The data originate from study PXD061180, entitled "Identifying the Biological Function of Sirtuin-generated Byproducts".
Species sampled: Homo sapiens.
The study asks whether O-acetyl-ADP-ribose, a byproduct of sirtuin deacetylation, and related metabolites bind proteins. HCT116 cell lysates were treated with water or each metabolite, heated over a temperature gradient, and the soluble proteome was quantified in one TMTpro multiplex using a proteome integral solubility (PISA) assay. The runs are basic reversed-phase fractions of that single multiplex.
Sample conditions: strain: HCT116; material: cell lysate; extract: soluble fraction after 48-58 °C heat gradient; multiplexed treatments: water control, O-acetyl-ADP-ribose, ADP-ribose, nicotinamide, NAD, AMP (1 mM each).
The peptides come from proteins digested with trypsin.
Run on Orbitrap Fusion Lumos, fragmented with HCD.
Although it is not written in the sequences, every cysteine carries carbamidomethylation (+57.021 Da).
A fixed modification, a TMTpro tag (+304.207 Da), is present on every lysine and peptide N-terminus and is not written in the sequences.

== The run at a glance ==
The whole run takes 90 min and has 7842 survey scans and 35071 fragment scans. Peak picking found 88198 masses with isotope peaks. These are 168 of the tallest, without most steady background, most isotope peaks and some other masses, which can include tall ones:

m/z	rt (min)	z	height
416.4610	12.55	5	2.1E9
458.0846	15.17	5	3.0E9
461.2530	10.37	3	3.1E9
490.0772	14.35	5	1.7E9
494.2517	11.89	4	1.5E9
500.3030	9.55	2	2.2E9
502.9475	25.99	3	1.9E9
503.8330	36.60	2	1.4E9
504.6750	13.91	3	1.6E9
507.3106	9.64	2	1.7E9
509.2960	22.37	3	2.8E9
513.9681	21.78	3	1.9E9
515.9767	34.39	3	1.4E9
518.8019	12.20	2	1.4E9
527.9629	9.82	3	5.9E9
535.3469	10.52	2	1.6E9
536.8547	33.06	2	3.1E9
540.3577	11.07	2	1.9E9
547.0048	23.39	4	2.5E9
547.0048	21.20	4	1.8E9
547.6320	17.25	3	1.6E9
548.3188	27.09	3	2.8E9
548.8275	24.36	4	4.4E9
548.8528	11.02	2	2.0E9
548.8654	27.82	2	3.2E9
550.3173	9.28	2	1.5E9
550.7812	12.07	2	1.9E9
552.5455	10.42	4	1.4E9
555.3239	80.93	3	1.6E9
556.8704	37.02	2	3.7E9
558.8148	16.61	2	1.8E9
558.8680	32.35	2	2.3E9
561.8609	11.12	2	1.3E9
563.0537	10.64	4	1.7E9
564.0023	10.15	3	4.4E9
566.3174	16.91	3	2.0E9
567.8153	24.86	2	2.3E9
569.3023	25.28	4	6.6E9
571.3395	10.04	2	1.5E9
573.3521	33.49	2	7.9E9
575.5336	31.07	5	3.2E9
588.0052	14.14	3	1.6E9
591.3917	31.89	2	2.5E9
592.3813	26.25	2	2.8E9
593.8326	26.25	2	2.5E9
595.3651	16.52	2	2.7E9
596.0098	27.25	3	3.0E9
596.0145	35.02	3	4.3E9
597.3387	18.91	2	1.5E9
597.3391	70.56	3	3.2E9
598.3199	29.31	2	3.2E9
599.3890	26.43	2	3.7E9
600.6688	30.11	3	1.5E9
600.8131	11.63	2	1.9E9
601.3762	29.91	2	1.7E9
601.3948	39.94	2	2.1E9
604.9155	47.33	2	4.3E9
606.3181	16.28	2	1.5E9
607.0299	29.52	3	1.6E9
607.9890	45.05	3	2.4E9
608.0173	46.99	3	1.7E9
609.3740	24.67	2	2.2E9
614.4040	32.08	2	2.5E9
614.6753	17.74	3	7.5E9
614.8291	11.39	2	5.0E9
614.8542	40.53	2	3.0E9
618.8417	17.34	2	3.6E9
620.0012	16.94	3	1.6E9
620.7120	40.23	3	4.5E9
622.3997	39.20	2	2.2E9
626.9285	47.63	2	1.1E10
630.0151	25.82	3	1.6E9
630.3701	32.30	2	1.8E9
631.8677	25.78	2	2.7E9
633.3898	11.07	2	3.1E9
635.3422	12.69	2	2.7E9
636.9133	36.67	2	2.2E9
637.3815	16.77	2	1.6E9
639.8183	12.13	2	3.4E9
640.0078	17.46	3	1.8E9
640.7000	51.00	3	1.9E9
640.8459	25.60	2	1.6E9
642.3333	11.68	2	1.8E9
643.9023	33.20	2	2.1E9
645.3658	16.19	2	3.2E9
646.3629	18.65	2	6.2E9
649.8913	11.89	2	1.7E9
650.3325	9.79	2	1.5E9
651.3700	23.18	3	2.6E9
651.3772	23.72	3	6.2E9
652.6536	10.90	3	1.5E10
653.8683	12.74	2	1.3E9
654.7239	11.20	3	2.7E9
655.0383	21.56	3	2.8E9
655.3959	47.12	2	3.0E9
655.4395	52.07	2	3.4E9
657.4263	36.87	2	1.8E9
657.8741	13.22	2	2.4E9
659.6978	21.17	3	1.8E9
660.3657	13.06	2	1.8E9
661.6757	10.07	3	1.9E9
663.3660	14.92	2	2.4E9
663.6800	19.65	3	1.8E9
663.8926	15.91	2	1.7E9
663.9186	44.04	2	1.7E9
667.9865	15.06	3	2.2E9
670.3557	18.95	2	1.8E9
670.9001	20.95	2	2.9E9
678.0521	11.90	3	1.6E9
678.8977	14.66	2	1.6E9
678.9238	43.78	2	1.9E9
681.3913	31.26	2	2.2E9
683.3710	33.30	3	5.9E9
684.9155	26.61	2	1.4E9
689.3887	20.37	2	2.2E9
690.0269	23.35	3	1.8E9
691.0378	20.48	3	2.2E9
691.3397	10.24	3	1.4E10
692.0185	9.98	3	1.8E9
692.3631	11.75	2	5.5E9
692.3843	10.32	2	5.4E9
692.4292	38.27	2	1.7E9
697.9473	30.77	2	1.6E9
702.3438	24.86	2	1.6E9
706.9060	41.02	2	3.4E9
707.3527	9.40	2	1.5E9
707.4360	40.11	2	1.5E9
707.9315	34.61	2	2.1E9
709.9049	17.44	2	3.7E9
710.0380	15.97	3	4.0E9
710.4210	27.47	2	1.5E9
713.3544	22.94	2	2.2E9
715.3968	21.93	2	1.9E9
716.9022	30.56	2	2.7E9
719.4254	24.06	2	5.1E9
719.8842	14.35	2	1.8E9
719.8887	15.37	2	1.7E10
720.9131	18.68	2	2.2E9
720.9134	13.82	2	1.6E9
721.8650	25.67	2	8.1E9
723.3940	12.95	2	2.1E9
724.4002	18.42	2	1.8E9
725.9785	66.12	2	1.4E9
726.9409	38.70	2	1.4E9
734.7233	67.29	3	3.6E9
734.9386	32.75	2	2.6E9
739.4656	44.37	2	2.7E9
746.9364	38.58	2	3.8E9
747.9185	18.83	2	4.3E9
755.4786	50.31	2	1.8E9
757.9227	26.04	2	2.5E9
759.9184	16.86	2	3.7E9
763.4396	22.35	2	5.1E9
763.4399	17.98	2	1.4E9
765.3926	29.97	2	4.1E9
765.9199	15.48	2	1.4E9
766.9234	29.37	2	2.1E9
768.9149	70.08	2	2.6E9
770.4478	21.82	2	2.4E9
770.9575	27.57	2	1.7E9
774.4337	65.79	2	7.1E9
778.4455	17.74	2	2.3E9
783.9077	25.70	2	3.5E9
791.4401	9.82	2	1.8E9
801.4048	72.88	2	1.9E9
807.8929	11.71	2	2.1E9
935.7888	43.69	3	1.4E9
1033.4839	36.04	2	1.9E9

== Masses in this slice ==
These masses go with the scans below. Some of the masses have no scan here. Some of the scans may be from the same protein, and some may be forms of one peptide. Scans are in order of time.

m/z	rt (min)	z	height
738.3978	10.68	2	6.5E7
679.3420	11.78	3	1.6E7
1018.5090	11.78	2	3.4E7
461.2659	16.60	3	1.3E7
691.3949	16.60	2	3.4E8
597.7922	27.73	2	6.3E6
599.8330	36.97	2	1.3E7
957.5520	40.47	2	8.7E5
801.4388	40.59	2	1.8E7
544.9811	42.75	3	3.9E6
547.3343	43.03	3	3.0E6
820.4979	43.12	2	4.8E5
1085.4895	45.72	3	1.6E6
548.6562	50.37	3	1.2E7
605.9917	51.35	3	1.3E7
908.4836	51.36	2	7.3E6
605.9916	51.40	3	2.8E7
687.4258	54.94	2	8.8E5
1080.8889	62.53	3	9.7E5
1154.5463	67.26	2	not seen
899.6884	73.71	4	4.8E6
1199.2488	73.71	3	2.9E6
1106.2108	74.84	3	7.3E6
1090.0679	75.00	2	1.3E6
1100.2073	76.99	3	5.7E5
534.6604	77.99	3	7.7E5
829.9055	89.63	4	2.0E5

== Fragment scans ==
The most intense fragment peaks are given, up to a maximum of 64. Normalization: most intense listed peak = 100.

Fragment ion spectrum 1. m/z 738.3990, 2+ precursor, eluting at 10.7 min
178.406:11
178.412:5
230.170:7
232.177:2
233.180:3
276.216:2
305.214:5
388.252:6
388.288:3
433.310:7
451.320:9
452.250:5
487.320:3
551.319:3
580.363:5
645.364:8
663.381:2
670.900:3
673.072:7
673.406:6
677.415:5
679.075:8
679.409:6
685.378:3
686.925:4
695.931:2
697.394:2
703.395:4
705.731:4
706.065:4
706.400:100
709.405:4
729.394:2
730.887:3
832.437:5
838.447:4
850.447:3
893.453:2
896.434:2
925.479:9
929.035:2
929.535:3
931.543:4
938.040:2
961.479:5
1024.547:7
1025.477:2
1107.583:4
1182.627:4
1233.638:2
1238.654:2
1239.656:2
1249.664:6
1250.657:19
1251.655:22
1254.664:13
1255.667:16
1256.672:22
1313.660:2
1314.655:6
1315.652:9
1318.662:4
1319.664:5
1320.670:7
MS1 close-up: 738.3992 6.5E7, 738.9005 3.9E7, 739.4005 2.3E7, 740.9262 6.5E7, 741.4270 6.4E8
Putative peptide: M[+15.9949]VSEEEK, fairly high
From: Coiled-coil domain-containing protein 43 (CCDC43, Q96MW1)
Peaks accounted for:
y1: 451.320
y2: 580.363
y3: 709.405
y4: 838.447
y5: 925.479
y6: 1024.547
b1: 452.250
b2: 551.319
b5: 896.434
b6: 1025.477
y1-H2O: 433.310
b2-CH4SO: 487.320
b4-CH4SO: 703.395
b5-CH4SO: 832.437
b6-CH4SO: 961.479
precursor-CH4SO++: 706.400
precursor-H2O++: 729.394
whole tag: 305.214

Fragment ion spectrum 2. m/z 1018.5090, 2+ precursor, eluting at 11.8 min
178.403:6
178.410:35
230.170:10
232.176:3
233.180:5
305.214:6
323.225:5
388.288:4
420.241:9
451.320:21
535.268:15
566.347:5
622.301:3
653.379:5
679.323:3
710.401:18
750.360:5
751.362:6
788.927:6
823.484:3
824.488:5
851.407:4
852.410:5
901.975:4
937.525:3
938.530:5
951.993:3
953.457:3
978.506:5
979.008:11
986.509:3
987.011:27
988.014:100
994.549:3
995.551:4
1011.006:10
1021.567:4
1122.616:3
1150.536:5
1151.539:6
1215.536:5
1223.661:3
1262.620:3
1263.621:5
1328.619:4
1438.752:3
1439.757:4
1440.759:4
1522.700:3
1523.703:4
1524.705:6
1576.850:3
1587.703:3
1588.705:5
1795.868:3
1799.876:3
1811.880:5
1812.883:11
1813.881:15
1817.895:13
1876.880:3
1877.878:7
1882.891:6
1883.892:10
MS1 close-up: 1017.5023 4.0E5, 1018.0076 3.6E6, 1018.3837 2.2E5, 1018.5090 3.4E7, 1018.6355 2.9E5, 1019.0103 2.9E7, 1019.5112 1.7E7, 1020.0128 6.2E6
Putative peptide: DDSGATTM[+15.9949]NIGSDK, high
From: Coiled-coil domain-containing protein 43 (CCDC43, Q96MW1)
Peaks accounted for:
y1: 451.320
y2: 566.347
y3: 653.379
y4: 710.401
y5: 823.484
y6: 937.525
b1: 420.241
b2: 535.268
b3: 622.301
b4: 679.323
b5: 750.360
b6: 851.407
b10-CH4SO: 1262.620
precursor-CH4SO++: 986.509
whole tag: 305.214
b6 13C: 852.410

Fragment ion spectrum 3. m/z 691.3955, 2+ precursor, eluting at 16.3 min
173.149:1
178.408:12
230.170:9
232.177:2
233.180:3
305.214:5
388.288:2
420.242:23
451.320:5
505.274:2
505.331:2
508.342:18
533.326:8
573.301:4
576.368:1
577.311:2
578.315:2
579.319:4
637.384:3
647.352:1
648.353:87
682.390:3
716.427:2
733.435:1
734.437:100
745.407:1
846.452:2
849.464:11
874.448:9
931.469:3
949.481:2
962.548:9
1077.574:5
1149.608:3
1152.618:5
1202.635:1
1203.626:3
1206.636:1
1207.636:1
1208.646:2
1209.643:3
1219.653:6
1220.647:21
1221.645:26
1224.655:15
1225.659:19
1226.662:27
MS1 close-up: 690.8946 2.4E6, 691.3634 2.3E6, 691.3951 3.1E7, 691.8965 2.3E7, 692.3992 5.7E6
Putative peptide: DIDPEGK, high
From: DNA-directed RNA polymerases I, II, and III subunit RPABC3 (POLR2H, P52434)
Peaks accounted for:
y1: 451.320
y2: 508.342
y3: 637.384
y4: 734.437
y5: 849.464
y6: 962.548
b1: 420.242
b2: 533.326
b3: 648.353
b4: 745.407
b5: 874.448
b6: 931.469
y4-H2O: 716.427
a2: 505.331
a5: 846.452
precursor-H2O++: 682.390
whole tag: 305.214

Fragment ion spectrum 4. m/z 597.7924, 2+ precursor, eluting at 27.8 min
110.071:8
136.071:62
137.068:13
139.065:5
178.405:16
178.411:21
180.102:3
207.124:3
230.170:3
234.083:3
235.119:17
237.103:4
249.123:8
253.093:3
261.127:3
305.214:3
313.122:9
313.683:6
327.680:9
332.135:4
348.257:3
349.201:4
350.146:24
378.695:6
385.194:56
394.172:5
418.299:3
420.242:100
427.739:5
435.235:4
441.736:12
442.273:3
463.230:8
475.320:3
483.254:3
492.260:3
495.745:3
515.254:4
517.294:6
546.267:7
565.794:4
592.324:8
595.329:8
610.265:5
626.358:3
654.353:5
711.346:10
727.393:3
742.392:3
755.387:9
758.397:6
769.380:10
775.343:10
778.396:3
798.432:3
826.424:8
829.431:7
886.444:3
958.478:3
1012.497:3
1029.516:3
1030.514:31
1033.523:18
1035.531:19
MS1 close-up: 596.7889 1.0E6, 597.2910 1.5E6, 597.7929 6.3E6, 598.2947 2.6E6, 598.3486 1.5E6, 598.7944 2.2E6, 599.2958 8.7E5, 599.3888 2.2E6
Putative peptide: DPHDLM[+15.9949]F, high
From: Cadherin-3 (CDH3, P22223)
Peaks accounted for:
y2: 313.122
y6: 775.343
b1: 420.242
b2: 517.294
b3: 654.353
b4: 769.380
b4++: 385.194
b5++: 441.736
b6++: 515.254
y2-CH4SO: 249.123
y6-CH4SO: 711.346
a3: 626.358
precursor-CH4SO++: 565.794
int. PHD: 350.146
int. PHDL: 463.230
int. PHDLM[+15.9949]: 610.265
imm. H: 110.071
whole tag: 305.214

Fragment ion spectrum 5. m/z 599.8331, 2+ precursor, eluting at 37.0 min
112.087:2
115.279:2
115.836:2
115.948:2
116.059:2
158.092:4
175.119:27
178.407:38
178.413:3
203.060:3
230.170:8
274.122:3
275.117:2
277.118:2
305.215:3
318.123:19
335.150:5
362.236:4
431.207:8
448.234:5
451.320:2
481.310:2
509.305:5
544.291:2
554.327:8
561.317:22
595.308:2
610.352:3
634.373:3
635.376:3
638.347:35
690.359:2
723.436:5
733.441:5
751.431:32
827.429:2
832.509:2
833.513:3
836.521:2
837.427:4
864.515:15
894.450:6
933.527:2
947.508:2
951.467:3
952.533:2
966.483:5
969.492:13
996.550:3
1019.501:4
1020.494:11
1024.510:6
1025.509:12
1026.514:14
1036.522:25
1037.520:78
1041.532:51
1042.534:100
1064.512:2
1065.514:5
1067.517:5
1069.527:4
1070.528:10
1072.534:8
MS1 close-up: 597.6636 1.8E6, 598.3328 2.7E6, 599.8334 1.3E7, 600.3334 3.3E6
Putative peptide: GFEILCR, high
From: Glutathione S-transferase kappa 1 (GSTK1, Q9Y2Q3)
Peaks accounted for:
y1: 175.119
y2: 335.150
y3: 448.234
y4: 561.317
y5: 690.359
y6: 837.427
b1: 362.236
b2: 509.305
b3: 638.347
b4: 751.431
b5: 864.515
y1-NH3: 158.092
y2-NH3: 318.123
y3-NH3: 431.207
y4-NH3: 544.291
a2: 481.310
a3: 610.352
a4: 723.436
a5: 836.521
imm. R-NH3: 112.087
whole tag: 305.215

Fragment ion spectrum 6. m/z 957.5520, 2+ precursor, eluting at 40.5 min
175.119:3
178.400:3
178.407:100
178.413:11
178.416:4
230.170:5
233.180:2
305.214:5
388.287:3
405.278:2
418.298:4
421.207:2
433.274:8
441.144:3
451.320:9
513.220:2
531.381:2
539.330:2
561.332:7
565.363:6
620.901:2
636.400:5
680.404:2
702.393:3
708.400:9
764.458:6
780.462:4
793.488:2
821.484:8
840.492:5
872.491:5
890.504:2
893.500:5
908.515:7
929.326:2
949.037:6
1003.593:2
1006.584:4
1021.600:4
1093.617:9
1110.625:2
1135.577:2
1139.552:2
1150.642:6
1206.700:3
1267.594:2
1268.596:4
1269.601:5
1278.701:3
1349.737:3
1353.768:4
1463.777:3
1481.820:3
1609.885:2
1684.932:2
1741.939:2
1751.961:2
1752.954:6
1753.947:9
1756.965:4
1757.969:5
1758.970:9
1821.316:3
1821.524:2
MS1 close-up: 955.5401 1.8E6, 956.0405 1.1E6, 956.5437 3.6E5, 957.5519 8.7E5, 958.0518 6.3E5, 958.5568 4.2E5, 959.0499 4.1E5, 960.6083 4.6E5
Putative peptide: QQFLSLEQANK, high
From: Mitotic interactor and substrate of PLK1 (MISP, Q8IVT2)
Peaks accounted for:
y1: 451.320
y2: 565.363
y3: 636.400
y4: 764.458
y5: 893.500
y6: 1006.584
y7: 1093.617
y8: 1206.700
y9: 1353.768
y10: 1481.820
b1: 433.274
b2: 561.332
b3: 708.400
b4: 821.484
b5: 908.515
b6: 1021.600
b7: 1150.642
b8: 1278.701
b9: 1349.737
b10: 1463.777
b5-H2O: 890.504
b6-H2O: 1003.593
a1: 405.278
a3: 680.404
a4: 793.488
precursor-NH3++: 949.037
whole tag: 305.214

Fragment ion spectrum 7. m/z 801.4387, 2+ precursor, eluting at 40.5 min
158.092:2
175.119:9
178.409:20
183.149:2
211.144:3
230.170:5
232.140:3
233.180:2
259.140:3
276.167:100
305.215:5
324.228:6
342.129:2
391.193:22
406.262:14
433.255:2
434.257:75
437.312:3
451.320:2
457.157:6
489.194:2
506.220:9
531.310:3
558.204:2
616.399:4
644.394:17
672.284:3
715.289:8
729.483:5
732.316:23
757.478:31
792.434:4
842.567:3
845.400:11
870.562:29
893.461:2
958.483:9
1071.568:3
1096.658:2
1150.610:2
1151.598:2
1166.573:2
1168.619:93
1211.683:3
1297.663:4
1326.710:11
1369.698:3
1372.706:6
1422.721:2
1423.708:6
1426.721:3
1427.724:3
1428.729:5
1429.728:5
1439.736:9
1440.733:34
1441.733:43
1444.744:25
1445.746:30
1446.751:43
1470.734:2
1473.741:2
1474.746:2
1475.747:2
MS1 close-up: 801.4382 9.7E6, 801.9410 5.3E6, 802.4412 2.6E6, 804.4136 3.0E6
Putative peptide: EPLLLPEDDTR, high
From: Cadherin-3 (CDH3, P22223)
Peaks accounted for:
y1: 175.119
y2: 276.167
y3: 391.193
y4: 506.220
y6: 732.316
y7: 845.400
y8: 958.483
y9: 1071.568
y10: 1168.619
b1: 434.257
b2: 531.310
b3: 644.394
b4: 757.478
b5: 870.562
b7: 1096.658
b8: 1211.683
b9: 1326.710
y1-NH3: 158.092
y2-NH3: 259.140
y4-NH3: 489.194
y6-NH3: 715.289
y10-H2O: 1150.610
y10-NH3: 1151.598
a1: 406.262
a3: 616.399
a4: 729.483
a5: 842.567
precursor-H2O++: 792.434
int. PL-CO: 183.149
int. PL: 211.144
int. PLL: 324.228
int. PED: 342.129
int. PLLL: 437.312
int. PEDD: 457.157
int. PEDDT: 558.204
whole tag: 305.215

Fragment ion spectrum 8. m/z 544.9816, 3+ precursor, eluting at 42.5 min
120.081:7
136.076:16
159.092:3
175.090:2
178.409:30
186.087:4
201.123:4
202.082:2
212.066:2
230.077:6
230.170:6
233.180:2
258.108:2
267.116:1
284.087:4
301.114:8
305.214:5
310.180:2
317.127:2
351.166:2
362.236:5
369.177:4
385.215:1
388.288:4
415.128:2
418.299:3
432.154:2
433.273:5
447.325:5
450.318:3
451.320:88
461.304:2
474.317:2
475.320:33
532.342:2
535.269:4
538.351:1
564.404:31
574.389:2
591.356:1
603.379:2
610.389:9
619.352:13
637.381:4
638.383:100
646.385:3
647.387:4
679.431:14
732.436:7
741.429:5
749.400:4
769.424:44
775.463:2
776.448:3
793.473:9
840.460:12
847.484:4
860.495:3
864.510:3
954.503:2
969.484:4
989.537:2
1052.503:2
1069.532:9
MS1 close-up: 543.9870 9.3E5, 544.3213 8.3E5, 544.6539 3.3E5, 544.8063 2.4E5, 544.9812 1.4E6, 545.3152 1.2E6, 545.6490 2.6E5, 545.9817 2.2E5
Putative peptide: GLYMANDLK, high
From: Glutathione S-transferase kappa 1 (GSTK1, Q9Y2Q3)
Peaks accounted for:
y1: 451.320
y2: 564.404
y3: 679.431
y4: 793.473
y5: 864.510
b1: 362.236
b2: 475.320
b3: 638.383
b4: 769.424
b5: 840.460
b6: 954.503
b7: 1069.532
y4-H2O: 775.463
y4-NH3: 776.448
y5-NH3: 847.484
b7-NH3: 1052.503
a2: 447.325
a3: 610.389
a4: 741.429
int. AN: 186.087
int. ND-CO: 202.082
int. ND: 230.077
int. AND: 301.114
int. MAN: 317.127
int. MAND: 432.154
imm. Y: 136.076
whole tag: 305.214

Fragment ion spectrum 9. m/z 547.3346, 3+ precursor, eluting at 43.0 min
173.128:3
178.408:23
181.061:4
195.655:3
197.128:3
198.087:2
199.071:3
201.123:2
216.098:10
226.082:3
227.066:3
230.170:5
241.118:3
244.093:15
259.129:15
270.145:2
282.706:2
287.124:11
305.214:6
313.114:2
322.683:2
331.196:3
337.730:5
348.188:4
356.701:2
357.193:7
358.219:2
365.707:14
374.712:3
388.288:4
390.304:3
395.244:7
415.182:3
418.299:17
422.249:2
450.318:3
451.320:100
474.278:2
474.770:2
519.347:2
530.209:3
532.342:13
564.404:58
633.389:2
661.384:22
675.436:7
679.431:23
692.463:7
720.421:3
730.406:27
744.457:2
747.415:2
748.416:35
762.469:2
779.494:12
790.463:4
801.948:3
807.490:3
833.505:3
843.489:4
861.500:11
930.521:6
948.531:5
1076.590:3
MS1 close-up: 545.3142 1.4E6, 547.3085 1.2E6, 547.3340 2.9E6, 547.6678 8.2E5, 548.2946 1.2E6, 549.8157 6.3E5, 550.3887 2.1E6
Putative peptide: INESLSQLK, high
From: Transcription factor HES-1 (HES1, Q14469)
Peaks accounted for:
y1: 451.320
y2: 564.404
y2++: 282.706
y3: 692.463
y4: 779.494
b1: 418.299
b2: 532.342
b3: 661.384
b4: 748.416
b5: 861.500
b6: 948.531
b7: 1076.590
y3-NH3: 675.436
y4-NH3: 762.469
b4-H2O: 730.406
b5-H2O: 843.489
b6-H2O: 930.521
a1: 390.304
a3: 633.389
a4: 720.421
a5: 833.505
int. SL-CO: 173.128
int. SQ-H2O: 198.087
int. SL: 201.123
int. SQ: 216.098
int. NE-H2O: 226.082
int. NE: 244.093
whole tag: 305.214

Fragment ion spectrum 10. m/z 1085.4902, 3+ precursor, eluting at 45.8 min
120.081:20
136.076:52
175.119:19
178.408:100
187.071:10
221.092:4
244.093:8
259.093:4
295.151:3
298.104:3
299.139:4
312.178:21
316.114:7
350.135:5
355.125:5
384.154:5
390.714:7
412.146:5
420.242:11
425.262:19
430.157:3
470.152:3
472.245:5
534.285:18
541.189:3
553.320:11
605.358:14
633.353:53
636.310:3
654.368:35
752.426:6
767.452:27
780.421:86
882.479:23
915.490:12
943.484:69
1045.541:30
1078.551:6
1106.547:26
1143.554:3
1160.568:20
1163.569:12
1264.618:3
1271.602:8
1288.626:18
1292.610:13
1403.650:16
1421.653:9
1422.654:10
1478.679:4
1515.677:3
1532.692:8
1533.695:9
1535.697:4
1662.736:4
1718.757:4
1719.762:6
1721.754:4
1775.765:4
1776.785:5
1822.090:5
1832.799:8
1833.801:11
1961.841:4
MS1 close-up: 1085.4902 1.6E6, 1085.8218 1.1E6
Putative peptide: DNVFYYGEEGGGEEDQDYDITQLHR at M+1, high
From: Cadherin-3 (CDH3, P22223)
Peaks accounted for:
y1: 175.119
y2: 312.178
y3: 425.262
y4: 553.320
y5: 654.368
y6: 767.452
y7: 882.479
y8: 1045.541
y9: 1160.568
y10: 1288.626
y11: 1403.650
y12: 1532.692
y14: 1718.757
y16: 1832.799
y17: 1961.841
b1: 420.242
b2: 534.285
b3: 633.353
b4: 780.421
b5: 943.484
b6: 1106.547
b7: 1163.569
b8: 1292.610
b9: 1421.653
b10: 1478.679
b11: 1535.697
b13: 1721.754
y2-NH3: 295.151
y10-NH3: 1271.602
y10-NH3++: 636.310
y12-NH3: 1515.677
a3: 605.358
a4: 752.426
a5: 915.490
a6: 1078.551
a8: 1264.618
int. GE: 187.071
int. YG: 221.092
int. DQ: 244.093
int. EE: 259.093
int. GEE-H2O: 298.104
int. GEE: 316.114
int. YGE: 350.135
int. YYG: 384.154
imm. F: 120.081
imm. Y: 136.076
b9 13C: 1422.654
y12 13C: 1533.695
y14 13C: 1719.762
y16 13C: 1833.801

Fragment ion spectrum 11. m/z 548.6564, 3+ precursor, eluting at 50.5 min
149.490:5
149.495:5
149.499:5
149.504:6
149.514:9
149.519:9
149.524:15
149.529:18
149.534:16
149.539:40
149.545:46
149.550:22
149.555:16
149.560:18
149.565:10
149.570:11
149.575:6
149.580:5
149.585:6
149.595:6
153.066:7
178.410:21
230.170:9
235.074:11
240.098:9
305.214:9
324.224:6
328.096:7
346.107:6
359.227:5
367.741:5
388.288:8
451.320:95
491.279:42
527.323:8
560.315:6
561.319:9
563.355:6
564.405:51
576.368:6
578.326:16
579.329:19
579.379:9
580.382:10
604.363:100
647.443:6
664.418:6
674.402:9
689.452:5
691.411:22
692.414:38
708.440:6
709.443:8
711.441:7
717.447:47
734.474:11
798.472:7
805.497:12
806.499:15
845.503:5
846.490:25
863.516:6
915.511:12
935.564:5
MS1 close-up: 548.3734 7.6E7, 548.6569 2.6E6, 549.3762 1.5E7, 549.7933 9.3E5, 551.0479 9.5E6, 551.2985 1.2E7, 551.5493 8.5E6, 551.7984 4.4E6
Putative peptide: ADILEM[+15.9949]TVK, fairly high
From: Transcription factor HES-1 (HES1, Q14469)
Peaks accounted for:
y1: 451.320
y4: 798.472
b2: 491.279
b3: 604.363
b4: 717.447
b5: 846.490
y4-CH4SO: 734.474
y5-CH4SO: 863.516
a3: 576.368
a4: 689.452
precursor-CH4SO+++: 527.323
whole tag: 305.214

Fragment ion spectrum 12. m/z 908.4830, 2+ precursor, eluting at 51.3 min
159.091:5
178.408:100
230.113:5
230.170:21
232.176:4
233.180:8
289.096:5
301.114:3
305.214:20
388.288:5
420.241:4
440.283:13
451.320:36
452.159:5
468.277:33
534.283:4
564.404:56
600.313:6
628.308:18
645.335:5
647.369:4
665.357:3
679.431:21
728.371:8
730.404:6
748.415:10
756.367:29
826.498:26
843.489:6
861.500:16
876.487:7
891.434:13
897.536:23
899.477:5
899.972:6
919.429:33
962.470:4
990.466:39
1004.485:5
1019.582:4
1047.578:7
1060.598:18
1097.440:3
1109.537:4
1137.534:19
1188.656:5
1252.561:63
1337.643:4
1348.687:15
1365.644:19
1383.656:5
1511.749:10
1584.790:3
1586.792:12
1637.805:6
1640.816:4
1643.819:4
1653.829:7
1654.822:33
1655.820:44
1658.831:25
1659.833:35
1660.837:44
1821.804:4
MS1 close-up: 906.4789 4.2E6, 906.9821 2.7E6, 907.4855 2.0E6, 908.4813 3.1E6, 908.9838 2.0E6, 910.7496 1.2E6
Putative peptide: YCQYAFDLK, high
From: Mothers against decapentaplegic homolog 4 (SMAD4, Q13485)
Peaks accounted for:
y1: 451.320
y2: 564.404
y3: 679.431
y4: 826.498
y5: 897.536
y6: 1060.598
y7: 1188.656
y8: 1348.687
b1: 468.277
b2: 628.308
b3: 756.367
b4: 919.429
b5: 990.466
b6: 1137.534
b7: 1252.561
b8: 1365.644
a1: 440.283
a2: 600.313
a3: 728.371
a4: 891.434
a5: 962.470
a6: 1109.537
a8: 1337.643
precursor-H2O++: 899.477
precursor-NH3++: 899.972
int. CQ: 289.096
int. CQY: 452.159
whole tag: 305.214

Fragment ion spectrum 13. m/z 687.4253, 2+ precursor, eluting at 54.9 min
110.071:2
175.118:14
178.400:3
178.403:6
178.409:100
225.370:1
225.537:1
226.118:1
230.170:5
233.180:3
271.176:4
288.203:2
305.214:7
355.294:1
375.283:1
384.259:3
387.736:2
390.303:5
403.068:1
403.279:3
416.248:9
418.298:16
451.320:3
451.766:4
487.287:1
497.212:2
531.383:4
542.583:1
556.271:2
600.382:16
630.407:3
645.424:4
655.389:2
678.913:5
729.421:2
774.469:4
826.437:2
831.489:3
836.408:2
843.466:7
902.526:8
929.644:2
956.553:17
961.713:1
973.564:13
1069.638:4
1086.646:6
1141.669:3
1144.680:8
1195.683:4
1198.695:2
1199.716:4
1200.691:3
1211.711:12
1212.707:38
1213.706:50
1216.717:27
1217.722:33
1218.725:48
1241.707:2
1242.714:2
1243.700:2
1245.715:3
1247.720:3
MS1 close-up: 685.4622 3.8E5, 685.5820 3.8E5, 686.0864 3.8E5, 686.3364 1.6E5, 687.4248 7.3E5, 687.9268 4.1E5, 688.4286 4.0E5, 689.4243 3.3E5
Putative peptide: IINEGAAILR, high
From: Serine/threonine-protein phosphatase 2B catalytic subunit beta isoform (PPP3CB, P16298)
Peaks accounted for:
y1: 175.118
y2: 288.203
y6: 600.382
y7: 729.421
y8: 843.466
y9: 956.553
b1: 418.298
b2: 531.383
b3: 645.424
b4: 774.469
b5: 831.489
b6: 902.526
b7: 973.564
b8: 1086.646
y2-NH3: 271.176
y3-NH3: 384.259
y8-NH3: 826.437
a1: 390.303
precursor-NH3++: 678.913
whole tag: 305.214

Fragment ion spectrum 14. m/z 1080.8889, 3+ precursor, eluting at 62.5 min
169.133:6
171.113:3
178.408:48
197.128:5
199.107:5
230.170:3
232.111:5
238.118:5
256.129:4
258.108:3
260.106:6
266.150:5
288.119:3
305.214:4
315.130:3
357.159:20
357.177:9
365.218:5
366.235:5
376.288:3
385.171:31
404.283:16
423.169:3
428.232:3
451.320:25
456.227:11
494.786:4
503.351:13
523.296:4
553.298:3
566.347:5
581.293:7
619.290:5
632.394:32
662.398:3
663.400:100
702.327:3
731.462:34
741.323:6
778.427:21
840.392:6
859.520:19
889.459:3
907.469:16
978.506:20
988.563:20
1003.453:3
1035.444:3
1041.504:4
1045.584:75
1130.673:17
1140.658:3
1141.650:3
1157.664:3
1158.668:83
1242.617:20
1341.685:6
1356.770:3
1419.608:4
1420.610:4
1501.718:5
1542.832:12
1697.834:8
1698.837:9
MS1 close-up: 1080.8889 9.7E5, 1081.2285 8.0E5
Putative peptide: VVEVQEGIPTGEPVCVYTAEDPDK at M+1, fairly high
From: Cadherin-3 (CDH3, P22223)
Peaks accounted for:
y1: 451.320
y2: 566.347
y3: 663.400
y4: 778.427
y5: 907.469
y6: 978.506
y8: 1242.617
y9: 1341.685
y10: 1501.718
y12: 1697.834
y16++: 1041.504
b1: 404.283
b2: 503.351
b3: 632.394
b4: 731.462
b5: 859.520
b6: 988.563
b7: 1045.584
b8: 1158.668
b10: 1356.770
b12: 1542.832
y5-H2O: 889.459
b8-H2O: 1140.658
b8-NH3: 1141.650
a1: 376.288
a8: 1130.673
int. PV-CO: 169.133
int. GI: 171.113
int. PV: 197.128
int. PT: 199.107
int. VC-CO: 232.111
int. PTG-H2O: 238.118
int. PTG: 256.129
int. QE: 258.108
int. VC: 260.106
int. TGE: 288.119
int. QEG: 315.130
int. PVC: 357.159
int. EVQ: 357.177
int. PTGE: 385.171
int. CVY: 423.169
int. PVCV: 456.227
int. PTGEPV: 581.293
int. PVCVY: 619.290
whole tag: 305.214
y12 13C: 1698.837

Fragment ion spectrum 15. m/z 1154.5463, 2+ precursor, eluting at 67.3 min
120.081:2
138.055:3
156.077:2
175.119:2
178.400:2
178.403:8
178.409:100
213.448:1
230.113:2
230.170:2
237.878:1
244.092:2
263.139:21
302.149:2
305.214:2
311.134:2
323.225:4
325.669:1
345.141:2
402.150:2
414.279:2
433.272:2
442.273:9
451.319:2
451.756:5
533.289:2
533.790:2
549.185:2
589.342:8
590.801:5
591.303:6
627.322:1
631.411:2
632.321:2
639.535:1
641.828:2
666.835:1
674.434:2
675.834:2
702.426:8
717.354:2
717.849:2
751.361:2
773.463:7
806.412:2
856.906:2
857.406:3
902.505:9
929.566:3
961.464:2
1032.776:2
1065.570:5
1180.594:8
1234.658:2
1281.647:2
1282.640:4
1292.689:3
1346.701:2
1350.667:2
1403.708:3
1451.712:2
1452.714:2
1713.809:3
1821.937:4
Putative peptide: HFIAEYDTSTQDFGEPF, fairly high
From: Isoform 2 of Periphilin-1 (PPHLN1, Q8NEY8-2)
Peaks accounted for:
y2: 263.139
b1: 442.273
b2: 589.342
b3: 702.426
b4: 773.463
b5: 902.505
b6: 1065.570
b7: 1180.594
b8: 1281.647
b12++: 856.906
b8-H2O++: 632.321
b9-H2O: 1350.667
b9-H2O++: 675.834
b10-H2O: 1451.712
a1: 414.279
a3: 674.434
int. TQD: 345.141
imm. F: 120.081
whole tag: 305.214
b12++ 13C: 857.406
b10-H2O 13C: 1452.714

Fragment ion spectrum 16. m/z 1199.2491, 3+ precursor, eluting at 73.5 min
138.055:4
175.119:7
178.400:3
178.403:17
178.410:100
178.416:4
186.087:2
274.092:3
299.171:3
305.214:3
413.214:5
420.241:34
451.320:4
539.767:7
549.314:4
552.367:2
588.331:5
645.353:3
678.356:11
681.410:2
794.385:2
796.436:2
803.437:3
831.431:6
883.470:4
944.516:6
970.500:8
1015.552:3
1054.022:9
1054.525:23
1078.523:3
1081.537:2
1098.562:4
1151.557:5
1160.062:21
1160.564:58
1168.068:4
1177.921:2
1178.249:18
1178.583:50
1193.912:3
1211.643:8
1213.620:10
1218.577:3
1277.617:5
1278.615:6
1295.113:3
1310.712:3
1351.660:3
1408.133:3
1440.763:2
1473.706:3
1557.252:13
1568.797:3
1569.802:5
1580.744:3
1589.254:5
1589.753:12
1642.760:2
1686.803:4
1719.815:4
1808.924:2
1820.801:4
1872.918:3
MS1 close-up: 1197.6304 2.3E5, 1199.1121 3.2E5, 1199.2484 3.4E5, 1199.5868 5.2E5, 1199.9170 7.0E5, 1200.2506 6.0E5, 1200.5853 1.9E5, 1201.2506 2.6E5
Putative peptide: DPAGWLAM[+15.9949]DPDSGQVTAVGTLDREDEQFVR, fairly high
From: Cadherin-3 (CDH3, P22223)
Peaks accounted for:
y1: 175.119
y4: 549.314
y5: 678.356
y8: 1078.523
y8++: 539.767
y19++: 1054.022
y21++: 1160.062
b1: 420.241
b3: 588.331
b4: 645.353
b5: 831.431
b6: 944.516
b7: 1015.552
b9: 1277.617
y21-NH3++: 1151.557
b9-CH4SO: 1213.620
a5: 803.437
precursor-CH4SO+++: 1177.921
whole tag: 305.214
y21++ 13C: 1160.564
b9 13C: 1278.615

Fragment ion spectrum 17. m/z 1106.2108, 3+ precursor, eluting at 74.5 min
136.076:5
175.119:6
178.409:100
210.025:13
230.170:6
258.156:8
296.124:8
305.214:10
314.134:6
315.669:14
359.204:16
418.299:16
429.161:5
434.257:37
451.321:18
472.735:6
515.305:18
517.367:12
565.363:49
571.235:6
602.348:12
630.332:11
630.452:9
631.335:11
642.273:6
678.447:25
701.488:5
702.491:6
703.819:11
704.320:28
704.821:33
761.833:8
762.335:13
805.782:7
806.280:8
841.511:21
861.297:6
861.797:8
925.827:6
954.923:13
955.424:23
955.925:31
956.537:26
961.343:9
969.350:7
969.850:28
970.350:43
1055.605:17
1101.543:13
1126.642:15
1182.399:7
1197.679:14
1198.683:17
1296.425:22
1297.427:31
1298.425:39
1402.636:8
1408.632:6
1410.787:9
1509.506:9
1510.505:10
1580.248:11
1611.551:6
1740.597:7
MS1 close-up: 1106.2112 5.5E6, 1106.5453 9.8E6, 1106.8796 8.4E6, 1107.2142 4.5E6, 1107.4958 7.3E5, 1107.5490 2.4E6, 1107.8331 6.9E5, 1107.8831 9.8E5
Putative peptide: LVIASTLYEDGTLDDGEYNPTDDRPSR, fairly high
From: DNA-directed RNA polymerases I, II, and III subunit RPABC3 (POLR2H, P52434)
Peaks accounted for:
y1: 175.119
y3: 359.204
y4: 515.305
y4++: 258.156
y5: 630.332
y5++: 315.669
y12++: 703.819
b1: 418.299
b2: 517.367
b3: 630.452
b4: 701.488
imm. Y: 136.076
whole tag: 305.214

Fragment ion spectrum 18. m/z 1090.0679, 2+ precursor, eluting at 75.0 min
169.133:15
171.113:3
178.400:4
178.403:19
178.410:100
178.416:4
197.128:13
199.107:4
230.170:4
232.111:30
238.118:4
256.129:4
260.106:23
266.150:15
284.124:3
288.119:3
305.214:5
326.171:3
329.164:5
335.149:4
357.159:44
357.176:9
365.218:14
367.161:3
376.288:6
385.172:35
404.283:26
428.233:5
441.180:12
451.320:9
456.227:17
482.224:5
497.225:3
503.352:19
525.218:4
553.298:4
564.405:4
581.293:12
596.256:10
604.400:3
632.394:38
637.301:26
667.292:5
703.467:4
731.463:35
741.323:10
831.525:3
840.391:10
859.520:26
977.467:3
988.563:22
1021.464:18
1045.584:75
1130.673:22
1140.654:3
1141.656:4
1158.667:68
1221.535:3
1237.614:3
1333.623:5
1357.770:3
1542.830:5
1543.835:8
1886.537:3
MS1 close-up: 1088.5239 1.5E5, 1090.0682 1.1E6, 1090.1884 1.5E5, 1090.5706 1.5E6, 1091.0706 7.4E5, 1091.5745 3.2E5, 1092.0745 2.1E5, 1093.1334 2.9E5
Putative peptide: VVEVQEGIPTGEPVCVY, high
From: Cadherin-3 (CDH3, P22223)
Peaks accounted for:
y3: 441.180
y5: 637.301
y9: 1021.464
b1: 404.283
b2: 503.352
b3: 632.394
b4: 731.463
b5: 859.520
b6: 988.563
b7: 1045.584
b8: 1158.667
b12: 1542.830
b8-H2O: 1140.654
a1: 376.288
a3: 604.400
a4: 703.467
a5: 831.525
a8: 1130.673
int. PV-CO: 169.133
int. GI: 171.113
int. PV: 197.128
int. PT: 199.107
int. VC-CO: 232.111
int. PTG-H2O: 238.118
int. PTG: 256.129
int. VC: 260.106
int. GEP: 284.124
int. TGE: 288.119
int. EPV: 326.171
int. PVC: 357.159
int. EVQ: 357.176
int. PTGE: 385.172
int. PVCV: 456.227
int. PTGEP: 482.224
int. PTGEPV: 581.293
whole tag: 305.214
b12 13C: 1543.835

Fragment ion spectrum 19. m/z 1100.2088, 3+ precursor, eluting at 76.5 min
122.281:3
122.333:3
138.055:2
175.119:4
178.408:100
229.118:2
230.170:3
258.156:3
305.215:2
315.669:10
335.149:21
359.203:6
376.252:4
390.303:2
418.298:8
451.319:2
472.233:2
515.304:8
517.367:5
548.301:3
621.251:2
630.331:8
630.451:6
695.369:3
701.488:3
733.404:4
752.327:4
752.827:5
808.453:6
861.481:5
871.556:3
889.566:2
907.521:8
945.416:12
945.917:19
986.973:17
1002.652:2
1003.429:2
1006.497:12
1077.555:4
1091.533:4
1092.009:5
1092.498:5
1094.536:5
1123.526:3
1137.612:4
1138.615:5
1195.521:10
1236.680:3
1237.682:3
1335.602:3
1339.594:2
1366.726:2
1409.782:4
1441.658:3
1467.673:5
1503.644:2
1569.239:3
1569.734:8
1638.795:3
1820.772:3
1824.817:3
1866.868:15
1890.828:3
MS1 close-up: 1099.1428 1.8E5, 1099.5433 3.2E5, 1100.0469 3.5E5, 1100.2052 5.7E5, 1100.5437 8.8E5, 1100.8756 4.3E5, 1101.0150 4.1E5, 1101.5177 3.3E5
Putative peptide: LVIASTLYEDGTLDD[-18.0106]GEYNPTDDRPSR, low / LVIASTLYEDGTLDDGE[-18.0106]YNPTDDRPSR, very low / LVIASTLYEDGTLDDGEYNPT[-18.0106]DDRPSR, very low / LVIASTLYEDGTLDDGEYNPTD[-18.0106]DRPSR, very low
The fragments leave the site open.
From: DNA-directed RNA polymerases I, II, and III subunit RPABC3 (POLR2H, P52434)
Peaks accounted for, assuming the first:
y1: 175.119
y3: 359.203
y4: 515.304
y4++: 258.156
y5: 630.331
y5++: 315.669
y8++: 472.233
y13: 1503.644
y13++: 752.327
y17++: 945.416
b1: 418.298
b2: 517.367
b3: 630.451
b4: 701.488
b6: 889.566
b7: 1002.652
b10: 1409.782
b6-H2O: 871.556
a1: 390.303
precursor-NH3+++: 1094.536
whole tag: 305.215
y13++ 13C: 752.827
y17++ 13C: 945.917

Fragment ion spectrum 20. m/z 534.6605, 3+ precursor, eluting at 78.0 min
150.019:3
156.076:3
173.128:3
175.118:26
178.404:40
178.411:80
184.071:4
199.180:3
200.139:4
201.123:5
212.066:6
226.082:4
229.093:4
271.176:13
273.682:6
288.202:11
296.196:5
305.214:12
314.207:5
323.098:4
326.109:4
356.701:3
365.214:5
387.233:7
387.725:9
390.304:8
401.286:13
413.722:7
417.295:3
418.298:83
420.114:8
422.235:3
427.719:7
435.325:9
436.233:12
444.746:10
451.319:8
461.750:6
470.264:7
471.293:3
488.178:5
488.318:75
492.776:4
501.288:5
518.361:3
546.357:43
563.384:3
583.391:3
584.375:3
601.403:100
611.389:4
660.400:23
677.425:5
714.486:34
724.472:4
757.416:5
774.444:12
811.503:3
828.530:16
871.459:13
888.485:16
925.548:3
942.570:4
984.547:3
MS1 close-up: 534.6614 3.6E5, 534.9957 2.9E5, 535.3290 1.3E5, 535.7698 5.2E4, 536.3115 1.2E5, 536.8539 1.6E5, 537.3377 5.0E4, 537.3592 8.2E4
Putative peptide: LQNNNLLSIIR, high
From: Serine/threonine-protein phosphatase 2B catalytic subunit beta isoform (PPP3CB, P16298) (or a close relative)
Peaks accounted for:
y1: 175.118
y2: 288.202
y3: 401.286
y4: 488.318
y5: 601.403
y6: 714.486
y7: 828.530
y8: 942.570
b1: 418.298
b2: 546.357
b3: 660.400
b4: 774.444
b5: 888.485
y2-NH3: 271.176
y4-NH3: 471.293
y5-H2O: 583.391
y5-NH3: 584.375
y7-NH3: 811.503
y8-NH3: 925.548
b4-NH3: 757.416
b5-NH3: 871.459
b6-NH3: 984.547
a1: 390.304
a2: 518.361
int. LS-CO: 173.128
int. LS: 201.123
int. NN: 229.093
int. LLS-H2O: 296.196
int. LLS: 314.207
whole tag: 305.214

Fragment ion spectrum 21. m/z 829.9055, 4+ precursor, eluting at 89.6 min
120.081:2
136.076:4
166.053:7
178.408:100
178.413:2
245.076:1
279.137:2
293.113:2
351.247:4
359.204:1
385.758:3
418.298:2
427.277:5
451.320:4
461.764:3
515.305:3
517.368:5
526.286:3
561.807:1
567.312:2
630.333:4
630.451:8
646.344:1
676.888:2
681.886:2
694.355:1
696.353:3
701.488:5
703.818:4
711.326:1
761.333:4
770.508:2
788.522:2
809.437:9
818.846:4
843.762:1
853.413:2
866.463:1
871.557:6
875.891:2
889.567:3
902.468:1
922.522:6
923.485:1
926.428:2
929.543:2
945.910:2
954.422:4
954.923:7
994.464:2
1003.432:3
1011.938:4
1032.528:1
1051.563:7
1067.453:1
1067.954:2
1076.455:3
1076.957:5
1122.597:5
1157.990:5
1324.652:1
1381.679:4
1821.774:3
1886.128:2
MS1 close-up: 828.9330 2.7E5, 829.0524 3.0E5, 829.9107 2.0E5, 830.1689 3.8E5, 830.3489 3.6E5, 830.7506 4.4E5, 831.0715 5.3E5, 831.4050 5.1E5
The same neutral mass as scan 17, at another charge, but 15 min later. Recurring here: scan 17's b1, b2, b3, b4, y3, y4, y5 and y12++.
Putative peptide: LVIASTLYEDGTLDDGEYNPTDDRPSR, high
From: DNA-directed RNA polymerases I, II, and III subunit RPABC3 (POLR2H, P52434)
Peaks accounted for:
y3: 359.204
y4: 515.305
y5: 630.333
y12++: 703.818
y13++: 761.333
y14++: 818.846
y17++: 954.422
y18++: 1011.938
y19++: 1076.455
y20++: 1157.990
b1: 418.298
b2: 517.368
b3: 630.451
b4: 701.488
b5: 788.522
b6: 889.567
y8-NH3: 926.428
y17-NH3++: 945.910
y18-NH3++: 1003.432
y19-H2O++: 1067.453
b5-H2O: 770.508
b6-H2O: 871.557
imm. Y: 136.076
y17++ 13C: 954.923
y19-H2O++ 13C: 1067.954
y19++ 13C: 1076.957

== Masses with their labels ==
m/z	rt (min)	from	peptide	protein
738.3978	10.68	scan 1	M[+15.9949]VSEEEK	CCDC43
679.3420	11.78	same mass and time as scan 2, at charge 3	DDSGATTM[+15.9949]NIGSDK	CCDC43
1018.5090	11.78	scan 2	DDSGATTM[+15.9949]NIGSDK	CCDC43
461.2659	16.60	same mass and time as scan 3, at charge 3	DIDPEGK	POLR2H
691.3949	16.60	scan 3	DIDPEGK	POLR2H
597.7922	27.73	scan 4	DPHDLM[+15.9949]F	CDH3
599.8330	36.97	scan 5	GFEILCR	GSTK1
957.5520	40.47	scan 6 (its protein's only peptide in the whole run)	QQFLSLEQANK	MISP (rests on one peptide)
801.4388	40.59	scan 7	EPLLLPEDDTR	CDH3
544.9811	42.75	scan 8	GLYMANDLK	GSTK1
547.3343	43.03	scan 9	INESLSQLK	HES1
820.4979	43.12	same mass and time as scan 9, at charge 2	INESLSQLK	HES1
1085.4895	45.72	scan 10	DNVFYYGEEGGGEEDQDYDITQLHR at M+1	CDH3
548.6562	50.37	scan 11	ADILEM[+15.9949]TVK	HES1
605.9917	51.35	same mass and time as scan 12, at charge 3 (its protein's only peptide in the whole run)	YCQYAFDLK	SMAD4 (rests on one peptide)
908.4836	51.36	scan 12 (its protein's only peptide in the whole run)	YCQYAFDLK	SMAD4 (rests on one peptide)
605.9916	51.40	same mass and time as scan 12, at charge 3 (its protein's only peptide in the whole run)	YCQYAFDLK	SMAD4 (rests on one peptide)
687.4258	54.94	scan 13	IINEGAAILR	PPP3CB
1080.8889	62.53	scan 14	VVEVQEGIPTGEPVCVYTAEDPDK at M+1	CDH3
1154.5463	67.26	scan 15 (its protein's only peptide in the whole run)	HFIAEYDTSTQDFGEPF	PPHLN1 (rests on one peptide)
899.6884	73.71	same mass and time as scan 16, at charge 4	DPAGWLAM[+15.9949]DPDSGQVTAVGTLDREDEQFVR	CDH3
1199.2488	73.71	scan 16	DPAGWLAM[+15.9949]DPDSGQVTAVGTLDREDEQFVR	CDH3
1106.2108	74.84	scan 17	LVIASTLYEDGTLDDGEYNPTDDRPSR	POLR2H
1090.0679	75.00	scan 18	VVEVQEGIPTGEPVCVY	CDH3
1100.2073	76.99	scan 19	LVIASTLYEDGTLDD[-18.0106]GEYNPTDDRPSR (site uncertain)	POLR2H
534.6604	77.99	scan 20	LQNNNLLSIIR	PPP3CB (or a close relative)
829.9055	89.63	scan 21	LVIASTLYEDGTLDDGEYNPTDDRPSR	POLR2H

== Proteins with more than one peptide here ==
- Scans 1 and 2: 2 peptides of Coiled-coil domain-containing protein 43 (CCDC43, Q96MW1). These scans cover residues 119-125 and 149-162 of its 224 residues.
- Scans 3, 17, 19 and 21: 2 peptides of DNA-directed RNA polymerases I, II, and III subunit RPABC3 (POLR2H, P52434). These scans cover residues 14-20 and 58-84 of its 150 residues.
- Scans 4, 7, 10, 14, 16 and 18: 6 peptides of Cadherin-3 (CDH3, P22223). These scans cover residues 264-270, 446-469, 481-510 and 685-720 of its 829 residues.
- Scans 5 and 8: 2 peptides of Glutathione S-transferase kappa 1 (GSTK1, Q9Y2Q3). These scans cover residues 22-28 and 63-71 of its 226 residues.
- Scans 9 and 11: 2 peptides of Transcription factor HES-1 (HES1, Q14469). These scans cover residues 50-58 and 78-86 of its 280 residues.
- Scans 13 and 20: 2 peptides of Serine/threonine-protein phosphatase 2B catalytic subunit beta isoform (PPP3CB, P16298). These scans cover residues 73-82 and 278-288 of its 524 residues. 1 of the peptides could also come from a close relative.